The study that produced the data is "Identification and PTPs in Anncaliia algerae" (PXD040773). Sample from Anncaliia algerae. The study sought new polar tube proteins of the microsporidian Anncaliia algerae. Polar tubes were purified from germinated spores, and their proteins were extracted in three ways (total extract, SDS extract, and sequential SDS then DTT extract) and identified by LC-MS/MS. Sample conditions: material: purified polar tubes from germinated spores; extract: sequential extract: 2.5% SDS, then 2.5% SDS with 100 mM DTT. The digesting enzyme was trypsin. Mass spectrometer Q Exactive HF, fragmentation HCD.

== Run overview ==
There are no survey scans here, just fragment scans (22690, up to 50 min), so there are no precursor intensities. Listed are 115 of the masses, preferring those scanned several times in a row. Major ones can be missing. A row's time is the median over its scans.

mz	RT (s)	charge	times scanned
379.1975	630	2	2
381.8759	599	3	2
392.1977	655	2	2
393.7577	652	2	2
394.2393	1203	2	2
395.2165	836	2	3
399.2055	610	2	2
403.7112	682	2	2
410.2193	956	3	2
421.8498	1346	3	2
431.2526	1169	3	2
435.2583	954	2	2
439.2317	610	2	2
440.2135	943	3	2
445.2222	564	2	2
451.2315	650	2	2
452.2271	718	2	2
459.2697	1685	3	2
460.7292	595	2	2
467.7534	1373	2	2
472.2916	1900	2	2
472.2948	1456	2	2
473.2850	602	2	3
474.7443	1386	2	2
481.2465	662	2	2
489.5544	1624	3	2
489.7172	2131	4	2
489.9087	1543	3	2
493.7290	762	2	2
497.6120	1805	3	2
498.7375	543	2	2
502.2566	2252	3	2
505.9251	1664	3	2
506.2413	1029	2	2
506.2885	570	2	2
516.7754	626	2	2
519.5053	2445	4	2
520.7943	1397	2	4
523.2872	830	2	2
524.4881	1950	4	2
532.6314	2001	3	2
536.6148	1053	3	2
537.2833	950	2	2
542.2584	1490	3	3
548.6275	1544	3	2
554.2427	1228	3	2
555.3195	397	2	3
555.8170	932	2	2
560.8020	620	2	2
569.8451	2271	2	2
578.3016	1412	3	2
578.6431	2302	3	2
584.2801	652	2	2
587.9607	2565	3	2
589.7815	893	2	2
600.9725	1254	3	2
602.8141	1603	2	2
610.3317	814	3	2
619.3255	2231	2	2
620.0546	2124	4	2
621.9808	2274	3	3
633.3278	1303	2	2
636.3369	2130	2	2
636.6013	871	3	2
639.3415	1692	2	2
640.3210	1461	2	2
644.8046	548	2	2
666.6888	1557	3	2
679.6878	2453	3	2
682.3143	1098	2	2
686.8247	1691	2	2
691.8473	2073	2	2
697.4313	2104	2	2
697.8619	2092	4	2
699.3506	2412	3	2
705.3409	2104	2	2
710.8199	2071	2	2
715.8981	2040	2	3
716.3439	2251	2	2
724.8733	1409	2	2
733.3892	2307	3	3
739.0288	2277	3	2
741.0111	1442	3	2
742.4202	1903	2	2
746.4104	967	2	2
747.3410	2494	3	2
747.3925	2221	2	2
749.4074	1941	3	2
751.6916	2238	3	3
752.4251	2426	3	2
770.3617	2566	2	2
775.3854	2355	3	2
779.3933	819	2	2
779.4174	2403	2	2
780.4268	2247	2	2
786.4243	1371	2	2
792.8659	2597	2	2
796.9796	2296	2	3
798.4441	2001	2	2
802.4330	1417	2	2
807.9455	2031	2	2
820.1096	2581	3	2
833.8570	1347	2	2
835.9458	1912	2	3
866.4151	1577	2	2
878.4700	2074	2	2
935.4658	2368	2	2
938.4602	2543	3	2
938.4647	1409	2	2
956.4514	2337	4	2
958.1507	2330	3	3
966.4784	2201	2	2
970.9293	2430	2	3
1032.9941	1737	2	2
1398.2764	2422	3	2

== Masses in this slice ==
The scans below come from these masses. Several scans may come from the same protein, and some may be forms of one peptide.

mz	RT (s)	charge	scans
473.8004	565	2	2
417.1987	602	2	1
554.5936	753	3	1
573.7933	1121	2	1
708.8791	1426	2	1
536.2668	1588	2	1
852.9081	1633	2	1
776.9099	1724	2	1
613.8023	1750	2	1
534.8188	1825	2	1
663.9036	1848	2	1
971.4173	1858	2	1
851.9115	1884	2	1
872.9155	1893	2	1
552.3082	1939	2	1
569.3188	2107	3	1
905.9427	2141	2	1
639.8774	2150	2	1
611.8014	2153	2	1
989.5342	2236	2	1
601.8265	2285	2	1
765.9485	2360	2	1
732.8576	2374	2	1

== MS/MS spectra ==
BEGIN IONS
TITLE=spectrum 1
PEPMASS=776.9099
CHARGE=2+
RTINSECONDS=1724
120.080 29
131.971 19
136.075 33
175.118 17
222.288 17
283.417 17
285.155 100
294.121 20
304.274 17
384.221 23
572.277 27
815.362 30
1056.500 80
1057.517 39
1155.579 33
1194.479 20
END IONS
What each peak is:
175.118  y1
572.277  y4
815.362  y6
1056.500  y8
1155.579  y9
285.155  b3
384.221  int GNLV
120.080  immonium F
136.075  immonium Y
Best match: IGNLVIQNESYFR
Confidence: 99%
Protein: deoxyhypusine synthase (H312_00221, A0A059F4J2)

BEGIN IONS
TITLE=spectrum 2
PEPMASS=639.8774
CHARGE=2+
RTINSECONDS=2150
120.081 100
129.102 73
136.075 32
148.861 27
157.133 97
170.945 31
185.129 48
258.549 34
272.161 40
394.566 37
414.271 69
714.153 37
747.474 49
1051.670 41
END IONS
What each peak is:
747.474  y6
185.129  b2
272.161  b3
129.102  y1-18
157.133  a2
120.081  immonium F
136.075  immonium Y
Best match: AISPYFINILK
Confidence: 90%
Protein: SEC7 domain-containing protein (H312_02263, A0A059F040)

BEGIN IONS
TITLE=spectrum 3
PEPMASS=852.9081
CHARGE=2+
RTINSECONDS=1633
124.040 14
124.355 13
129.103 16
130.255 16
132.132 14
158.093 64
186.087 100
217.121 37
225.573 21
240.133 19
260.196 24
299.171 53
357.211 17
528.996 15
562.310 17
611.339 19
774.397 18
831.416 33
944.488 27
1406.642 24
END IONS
What each peak is:
260.196  y2
611.339  y5
774.397  y6
831.416  y7
1406.642  y12
186.087  b2
299.171  b3
129.103  y1-18
158.093  a2
Best match: NAINGC[Carbamidomethyl]MIGYSYTLK
Confidence: 90%
Protein: Uncharacterized protein (H312_01666, A0A059F0Q9)

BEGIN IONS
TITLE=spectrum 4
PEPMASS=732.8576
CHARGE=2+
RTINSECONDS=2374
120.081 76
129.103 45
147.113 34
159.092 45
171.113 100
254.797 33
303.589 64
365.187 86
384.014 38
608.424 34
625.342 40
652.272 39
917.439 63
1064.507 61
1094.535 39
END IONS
What each peak is:
147.113  y1
365.187  y3
625.342  y5
917.439  y7
1064.507  y8
171.113  b2
129.103  y1-18
120.081  immonium F
Best match: IGETFYEFISMK
Confidence: 99%
Protein: Histone chaperone RTT106/FACT complex subunit SPT16-like middle domain-containing protein (H312_02654, A0A059EYK4)

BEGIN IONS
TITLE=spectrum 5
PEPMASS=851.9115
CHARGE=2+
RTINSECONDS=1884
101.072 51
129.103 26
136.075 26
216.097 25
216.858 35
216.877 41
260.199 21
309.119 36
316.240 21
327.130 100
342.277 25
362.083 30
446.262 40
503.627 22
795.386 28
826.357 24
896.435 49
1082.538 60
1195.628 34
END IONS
What each peak is:
260.199  y2
446.262  y4
795.386  y7
896.435  y8
1082.538  y10
1195.628  y11
129.103  y1-18
327.130  b3-18
216.097  int SQ
101.072  immonium Q
136.075  immonium Y
Best match: ESQYLSVTSFDGEIK
Confidence: 90%
Protein: Uncharacterized protein (H312_01270, A0A059F2P5)

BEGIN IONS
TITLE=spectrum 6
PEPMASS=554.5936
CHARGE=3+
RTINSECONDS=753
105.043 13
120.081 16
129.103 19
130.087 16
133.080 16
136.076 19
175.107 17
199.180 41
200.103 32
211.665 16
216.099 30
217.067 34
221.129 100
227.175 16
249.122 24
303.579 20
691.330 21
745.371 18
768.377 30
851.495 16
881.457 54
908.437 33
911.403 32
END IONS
What each peak is: -
Best match: none found

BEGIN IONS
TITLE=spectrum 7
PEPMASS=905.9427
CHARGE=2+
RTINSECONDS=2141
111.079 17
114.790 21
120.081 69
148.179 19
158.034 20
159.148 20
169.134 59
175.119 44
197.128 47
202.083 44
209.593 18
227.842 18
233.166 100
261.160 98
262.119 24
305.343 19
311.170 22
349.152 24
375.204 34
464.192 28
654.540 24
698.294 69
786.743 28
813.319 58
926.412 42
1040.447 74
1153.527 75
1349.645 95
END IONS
What each peak is:
175.119  y1
464.192  y3
698.294  y5
813.319  y6
926.412  y7
1040.447  y8
1153.527  y9
1349.645  y11
261.160  b2
375.204  b3
233.166  a2
169.134  int PV-28
197.128  int PV
202.083  int NS
262.119  int FN
349.152  int FNS
120.081  immonium F
Best match: LFNSPVLNLDAYC[Carbamidomethyl]ER
Confidence: 99%
Protein: Uncharacterized protein (H312_01270, A0A059F2P5)

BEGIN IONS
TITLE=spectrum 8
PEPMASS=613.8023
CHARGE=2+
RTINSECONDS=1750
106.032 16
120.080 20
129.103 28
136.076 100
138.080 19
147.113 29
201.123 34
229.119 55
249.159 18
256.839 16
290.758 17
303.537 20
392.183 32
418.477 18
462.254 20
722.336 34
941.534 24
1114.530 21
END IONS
What each peak is:
147.113  y1
462.254  y4
722.336  y6
229.119  b2
392.183  b3
129.103  y1-18
201.123  a2
136.076  immonium Y
Best match: IDYLMEVTDK
Confidence: 99%
Protein: UTP--glucose-1-phosphate uridylyltransferase (H312_00480, A0A059F400)

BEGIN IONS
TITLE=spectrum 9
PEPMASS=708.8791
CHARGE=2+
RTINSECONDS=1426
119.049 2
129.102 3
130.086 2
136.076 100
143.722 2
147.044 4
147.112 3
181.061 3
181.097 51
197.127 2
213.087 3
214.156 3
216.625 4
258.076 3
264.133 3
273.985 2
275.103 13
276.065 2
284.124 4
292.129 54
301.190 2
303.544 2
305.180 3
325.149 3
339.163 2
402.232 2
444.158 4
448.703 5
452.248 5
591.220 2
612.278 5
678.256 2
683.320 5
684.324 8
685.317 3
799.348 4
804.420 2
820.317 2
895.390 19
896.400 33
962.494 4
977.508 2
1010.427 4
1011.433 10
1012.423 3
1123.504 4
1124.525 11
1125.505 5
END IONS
What each peak is:
147.112  y1
402.232  y4
804.420  y8
962.494  y10
129.102  y1-18
130.086  y1-17
325.149  b4-17
Best match: LNGGLGTTMGLTGPK
Confidence: 90%
Protein: UTP--glucose-1-phosphate uridylyltransferase (H312_00480, A0A059F400)
Likely interfering peptide: YQIDPDAC[Carbamidomethyl]FSAK (2+), giving b2 292.129, y3 305.180, y4 452.248, y5 612.278, y8 895.390, y10 1123.504

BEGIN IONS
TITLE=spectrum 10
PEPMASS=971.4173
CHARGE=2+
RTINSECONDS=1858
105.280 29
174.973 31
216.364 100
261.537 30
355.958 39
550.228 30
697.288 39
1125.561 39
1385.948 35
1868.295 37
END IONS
What each peak is:
550.228  y4
697.288  y5
Best match: VDC[Carbamidomethyl]ENVDINSVFEC[Carbamidomethyl]NK
Confidence: 60%
Protein: 60S ribosomal protein L6 (H312_01443, A0A059F2H5), if the peptide is right

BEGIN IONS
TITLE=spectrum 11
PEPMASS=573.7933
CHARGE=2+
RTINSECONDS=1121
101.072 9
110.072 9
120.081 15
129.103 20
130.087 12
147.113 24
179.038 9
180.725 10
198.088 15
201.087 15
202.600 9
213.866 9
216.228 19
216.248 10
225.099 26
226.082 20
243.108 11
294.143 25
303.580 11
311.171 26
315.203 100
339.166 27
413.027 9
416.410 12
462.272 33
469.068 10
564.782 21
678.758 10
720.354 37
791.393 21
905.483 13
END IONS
What each peak is:
147.113  y1
315.203  y3
462.272  y4
720.354  y6
791.393  y7
243.108  b2
129.103  y1-18
130.087  y1-17
225.099  b2-18
226.082  b2-17
339.166  b3-17
101.072  a1
564.782  prec-18^2
201.087  int AE
120.081  immonium F
Best match: QNLAEEFPAK
Confidence: 99%
Protein: Large ribosomal subunit protein uL18 C-terminal eukaryotes domain-containing protein (H312_02061, A0A059F0M7)

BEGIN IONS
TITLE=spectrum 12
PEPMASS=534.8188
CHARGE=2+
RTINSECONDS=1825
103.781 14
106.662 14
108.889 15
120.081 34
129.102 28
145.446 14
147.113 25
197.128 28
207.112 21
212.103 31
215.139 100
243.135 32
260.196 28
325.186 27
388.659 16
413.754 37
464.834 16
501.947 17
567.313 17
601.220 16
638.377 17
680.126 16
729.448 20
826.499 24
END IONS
What each peak is:
147.113  y1
260.196  y2
729.448  y6
826.499  y7
413.754  y7^2
243.135  b2
567.313  b5
129.102  y1-18
215.139  a2
212.103  int PN
325.186  int IPN
Best match: EIPNIIEIK
Confidence: 99%
Protein: B box-type domain-containing protein (H312_02958, A0A059EXS1)

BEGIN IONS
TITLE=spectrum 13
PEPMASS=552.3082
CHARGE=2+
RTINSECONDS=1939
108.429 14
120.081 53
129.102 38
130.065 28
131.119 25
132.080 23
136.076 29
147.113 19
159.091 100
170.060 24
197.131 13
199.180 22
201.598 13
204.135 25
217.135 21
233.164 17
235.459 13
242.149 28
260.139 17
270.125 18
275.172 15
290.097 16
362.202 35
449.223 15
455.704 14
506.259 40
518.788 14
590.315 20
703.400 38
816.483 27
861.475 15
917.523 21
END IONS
What each peak is:
147.113  y1
204.135  y2
275.172  y3
362.202  y4
590.315  y6
703.400  y7
816.483  y8
917.523  y9
129.102  y1-18
270.125  b2-18
260.139  a2
159.091  immonium W
Best match: WTLLLDSAGK
Confidence: 99%
Protein: Uncharacterized protein (H312_01711, A0A059F0P8)

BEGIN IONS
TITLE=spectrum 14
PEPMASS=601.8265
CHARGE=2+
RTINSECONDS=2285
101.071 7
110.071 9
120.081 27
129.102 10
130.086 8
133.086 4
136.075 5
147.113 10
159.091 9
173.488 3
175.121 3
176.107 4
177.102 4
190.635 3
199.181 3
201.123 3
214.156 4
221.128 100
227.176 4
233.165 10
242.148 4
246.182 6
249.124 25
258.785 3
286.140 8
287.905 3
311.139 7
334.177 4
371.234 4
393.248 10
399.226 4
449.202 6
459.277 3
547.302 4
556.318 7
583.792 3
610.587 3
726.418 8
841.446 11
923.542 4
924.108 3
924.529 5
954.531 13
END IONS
What each peak is:
147.113  y1
246.182  y2
393.248  y3
556.318  y4
726.418  y6
841.446  y7
954.531  y8
249.124  b2
129.102  y1-18
130.086  y1-17
221.128  a2
286.140  int LDG
311.139  int YF
334.177  int GIY
399.226  int LDGI
449.202  int DGIY
120.081  immonium F
136.075  immonium Y
Best match: TFLDGIYFVK
Confidence: 99%
Protein: Uncharacterized protein (H312_01666, A0A059F0Q9)

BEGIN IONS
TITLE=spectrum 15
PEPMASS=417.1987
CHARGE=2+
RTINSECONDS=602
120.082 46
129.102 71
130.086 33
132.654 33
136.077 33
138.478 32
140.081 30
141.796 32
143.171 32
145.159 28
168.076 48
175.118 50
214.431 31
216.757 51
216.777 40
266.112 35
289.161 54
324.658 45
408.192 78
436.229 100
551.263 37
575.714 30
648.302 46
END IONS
What each peak is:
175.118  y1
289.161  y2
436.229  y3
324.658  y5^2
168.076  b2-18
266.112  b3-17
408.192  prec-18^2
120.082  immonium F
Best match: QGPDFNR
Confidence: 99%
Protein: Uncharacterized protein (H312_01270, A0A059F2P5)

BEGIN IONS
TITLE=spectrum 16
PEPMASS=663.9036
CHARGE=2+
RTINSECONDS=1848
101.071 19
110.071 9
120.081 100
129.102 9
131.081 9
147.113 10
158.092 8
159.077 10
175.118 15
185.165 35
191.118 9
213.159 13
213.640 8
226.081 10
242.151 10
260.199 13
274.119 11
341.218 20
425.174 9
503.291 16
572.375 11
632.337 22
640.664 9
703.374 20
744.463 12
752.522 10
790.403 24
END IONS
What each peak is:
147.113  y1
260.199  y2
572.375  y6
744.463  y8
213.159  b2
341.218  b3
129.102  y1-18
185.165  a2
242.151  int AIG
101.071  immonium Q
Best match: VIQLETAIGAAIK
Confidence: 95%
Protein: UTP--glucose-1-phosphate uridylyltransferase (H312_00480, A0A059F400)

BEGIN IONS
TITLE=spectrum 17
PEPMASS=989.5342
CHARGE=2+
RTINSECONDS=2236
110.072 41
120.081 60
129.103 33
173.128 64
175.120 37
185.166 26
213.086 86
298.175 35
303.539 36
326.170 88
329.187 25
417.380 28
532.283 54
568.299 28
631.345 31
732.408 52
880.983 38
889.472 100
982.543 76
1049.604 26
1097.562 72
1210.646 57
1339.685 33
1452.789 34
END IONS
What each peak is:
175.120  y1
532.283  y5
631.345  y6
732.408  y7
982.543  y9
1097.562  y10
1210.646  y11
1339.685  y12
1452.789  y13
889.472  y16^2
298.175  b3
173.128  a2
213.086  int PD
326.170  int IPD
568.299  int PDILE
110.072  immonium H
Best match: SIPDILELDHLTVSGNVR
Confidence: 99%
Protein: UTP--glucose-1-phosphate uridylyltransferase (H312_00480, A0A059F400)

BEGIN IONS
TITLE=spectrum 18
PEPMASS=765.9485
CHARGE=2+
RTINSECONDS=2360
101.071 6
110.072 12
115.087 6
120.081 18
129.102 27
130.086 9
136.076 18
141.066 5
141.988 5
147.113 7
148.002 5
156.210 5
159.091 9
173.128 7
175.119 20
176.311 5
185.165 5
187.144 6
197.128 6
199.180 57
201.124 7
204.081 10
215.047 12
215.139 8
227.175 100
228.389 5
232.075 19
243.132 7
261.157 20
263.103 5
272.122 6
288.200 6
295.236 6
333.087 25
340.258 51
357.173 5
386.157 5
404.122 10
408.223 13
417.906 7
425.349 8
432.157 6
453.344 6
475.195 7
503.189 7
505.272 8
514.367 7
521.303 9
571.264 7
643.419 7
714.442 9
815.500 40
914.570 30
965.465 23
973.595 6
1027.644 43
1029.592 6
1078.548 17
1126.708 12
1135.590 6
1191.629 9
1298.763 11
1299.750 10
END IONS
What each peak is:
147.113  y1
261.157  y2
408.223  y3
521.303  y4
965.465  y8
1078.548  y9
1191.629  y10
227.175  b2
340.258  b3
453.344  b4
129.102  y1-18
130.086  y1-17
199.180  a2
425.349  a4
101.071  immonium Q
120.081  immonium F
Best match: LLLLISDNQLFNK
Confidence: 99%
Protein: SEC7 domain-containing protein (H312_02263, A0A059F040)

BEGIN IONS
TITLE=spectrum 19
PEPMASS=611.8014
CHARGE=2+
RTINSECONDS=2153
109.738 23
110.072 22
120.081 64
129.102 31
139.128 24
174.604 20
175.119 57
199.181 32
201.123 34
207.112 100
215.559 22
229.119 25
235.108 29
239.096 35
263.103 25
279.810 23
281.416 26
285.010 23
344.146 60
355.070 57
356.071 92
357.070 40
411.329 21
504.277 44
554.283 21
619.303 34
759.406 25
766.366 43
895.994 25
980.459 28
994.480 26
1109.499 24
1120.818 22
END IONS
What each peak is:
175.119  y1
504.277  y4
619.303  y5
766.366  y6
994.480  y8
1109.499  y9
229.119  b2
344.146  b3
201.123  a2
120.081  immonium F
Best match: IDDLFDSLER
Confidence: 99%
Protein: Uncharacterized protein (H312_00380, A0A059F4K5)

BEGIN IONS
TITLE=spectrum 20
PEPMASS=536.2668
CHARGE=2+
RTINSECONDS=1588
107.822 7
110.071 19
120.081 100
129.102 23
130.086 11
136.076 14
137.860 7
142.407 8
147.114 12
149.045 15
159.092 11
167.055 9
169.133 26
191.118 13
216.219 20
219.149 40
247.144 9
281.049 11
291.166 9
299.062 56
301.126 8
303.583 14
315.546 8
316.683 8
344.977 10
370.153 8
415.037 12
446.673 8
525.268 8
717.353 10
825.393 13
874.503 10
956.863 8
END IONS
What each peak is:
147.114  y1
291.166  y3
525.268  y5
825.393  y7
247.144  b2
129.102  y1-18
130.086  y1-17
219.149  a2
120.081  immonium F
159.092  immonium W
Best match: FVNWSFSGK
Confidence: 95%
Protein: Uncharacterized protein (H312_01270, A0A059F2P5)

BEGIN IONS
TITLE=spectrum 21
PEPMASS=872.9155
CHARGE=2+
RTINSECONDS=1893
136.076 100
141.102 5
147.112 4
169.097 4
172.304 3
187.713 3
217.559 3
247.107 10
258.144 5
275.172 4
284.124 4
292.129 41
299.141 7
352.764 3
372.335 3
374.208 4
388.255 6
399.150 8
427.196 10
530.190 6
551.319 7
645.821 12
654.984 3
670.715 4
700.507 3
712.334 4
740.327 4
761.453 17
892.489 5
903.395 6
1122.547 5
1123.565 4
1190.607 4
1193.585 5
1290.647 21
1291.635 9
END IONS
What each peak is:
147.112  y1
275.172  y2
388.255  y3
551.319  y4
761.453  y6
892.489  y7
1122.547  y9
1193.585  y10
1290.647  y11
645.821  y11^2
292.129  b3
258.144  y2-17
141.102  int PA-28
169.097  int PA
284.124  int PAD
374.208  int PLY
399.150  int PADD
530.190  int PADDM
136.076  immonium Y
Best match: AGYYPADDMPLYLQK
Confidence: 99%
Protein: 60S ribosomal protein L6 (H312_01443, A0A059F2H5)

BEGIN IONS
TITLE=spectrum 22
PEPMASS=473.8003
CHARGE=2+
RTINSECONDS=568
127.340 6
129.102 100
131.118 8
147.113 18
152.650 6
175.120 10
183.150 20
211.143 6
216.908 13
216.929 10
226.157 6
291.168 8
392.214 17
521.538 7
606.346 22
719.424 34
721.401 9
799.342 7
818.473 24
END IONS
What each peak is:
147.113  y1
291.168  y3
392.214  y4
606.346  y6
719.424  y7
129.102  y1-18
211.143  b2-17
Best match: KVITITGSK
Confidence: 99%
Protein: Uncharacterized protein (H312_01666, A0A059F0Q9)

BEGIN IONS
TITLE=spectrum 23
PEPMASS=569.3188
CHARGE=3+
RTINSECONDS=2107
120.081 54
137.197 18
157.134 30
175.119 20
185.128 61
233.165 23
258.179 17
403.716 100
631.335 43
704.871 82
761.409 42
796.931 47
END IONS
What each peak is:
175.119  y1
403.716  y6^2
631.335  y10^2
704.871  y11^2
761.409  y12^2
796.931  y13^2
185.128  b2
157.134  a2
120.081  immonium F
Best match: IAIFNLLDYRPSQR
Confidence: 90%
Protein: Uncharacterized protein (H312_01711, A0A059F0P8)

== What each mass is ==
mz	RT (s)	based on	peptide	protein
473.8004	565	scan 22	KVITITGSK	Uncharacterized protein (A0A059F0Q9)
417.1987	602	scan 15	QGPDFNR	Uncharacterized protein (A0A059F2P5)
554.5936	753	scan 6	unknown	-
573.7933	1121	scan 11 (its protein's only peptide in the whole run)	QNLAEEFPAK	Large ribosomal subunit protein uL18 C-terminal eukaryotes domain-containing protein (A0A059F0M7) (rests on one peptide)
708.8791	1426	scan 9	LNGGLGTTMGLTGPK	UTP--glucose-1-phosphate uridylyltransferase (A0A059F400)
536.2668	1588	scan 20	FVNWSFSGK	Uncharacterized protein (A0A059F2P5)
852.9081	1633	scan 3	NAINGC[Carbamidomethyl]MIGYSYTLK	Uncharacterized protein (A0A059F0Q9)
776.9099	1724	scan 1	IGNLVIQNESYFR	deoxyhypusine synthase (A0A059F4J2)
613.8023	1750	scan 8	IDYLMEVTDK	UTP--glucose-1-phosphate uridylyltransferase (A0A059F400)
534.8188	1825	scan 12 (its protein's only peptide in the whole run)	EIPNIIEIK	B box-type domain-containing protein (A0A059EXS1) (rests on one peptide)
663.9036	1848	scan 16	VIQLETAIGAAIK	UTP--glucose-1-phosphate uridylyltransferase (A0A059F400)
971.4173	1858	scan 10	VDC[Carbamidomethyl]ENVDINSVFEC[Carbamidomethyl]NK (uncertain)	60S ribosomal protein L6 (A0A059F2H5), if the peptide is right
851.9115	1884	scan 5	ESQYLSVTSFDGEIK	Uncharacterized protein (A0A059F2P5)
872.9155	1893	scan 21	AGYYPADDMPLYLQK	60S ribosomal protein L6 (A0A059F2H5)
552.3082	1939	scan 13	WTLLLDSAGK	Uncharacterized protein (A0A059F0P8)
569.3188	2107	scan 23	IAIFNLLDYRPSQR	Uncharacterized protein (A0A059F0P8)
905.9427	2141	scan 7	LFNSPVLNLDAYC[Carbamidomethyl]ER	Uncharacterized protein (A0A059F2P5)
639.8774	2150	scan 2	AISPYFINILK	SEC7 domain-containing protein (A0A059F040)
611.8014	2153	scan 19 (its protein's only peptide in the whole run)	IDDLFDSLER	Uncharacterized protein (A0A059F4K5) (rests on one peptide)
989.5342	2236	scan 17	SIPDILELDHLTVSGNVR	UTP--glucose-1-phosphate uridylyltransferase (A0A059F400)
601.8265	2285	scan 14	TFLDGIYFVK	Uncharacterized protein (A0A059F0Q9)
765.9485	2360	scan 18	LLLLISDNQLFNK	SEC7 domain-containing protein (A0A059F040)
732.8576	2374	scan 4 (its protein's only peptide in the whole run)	IGETFYEFISMK	Histone chaperone RTT106/FACT complex subunit SPT16-like middle domain-containing protein (A0A059EYK4) (rests on one peptide)

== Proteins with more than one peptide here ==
- Scans 2 and 18: 2 peptides of SEC7 domain-containing protein (H312_02263, A0A059F040). These scans cover residues 146-156 and 750-762 of its 936 residues.
- Scans 3, 14 and 22: 3 peptides of Uncharacterized protein (H312_01666, A0A059F0Q9). These scans cover residues 23-31, 76-90 and 170-179 of its 187 residues.
- Scans 5, 7, 15 and 20: 4 peptides of Uncharacterized protein (H312_01270, A0A059F2P5). These scans cover residues 79-85, 264-272 and 387-416 of its 422 residues.
- Scans 8, 9, 16 and 17: 4 peptides of UTP--glucose-1-phosphate uridylyltransferase (H312_00480, A0A059F400). These scans cover residues 91-105, 241-250, 331-343 and 415-432 of its 475 residues.
- Scans 13 and 23: 2 peptides of Uncharacterized protein (H312_01711, A0A059F0P8). These scans cover residues 74-97 of its 177 residues.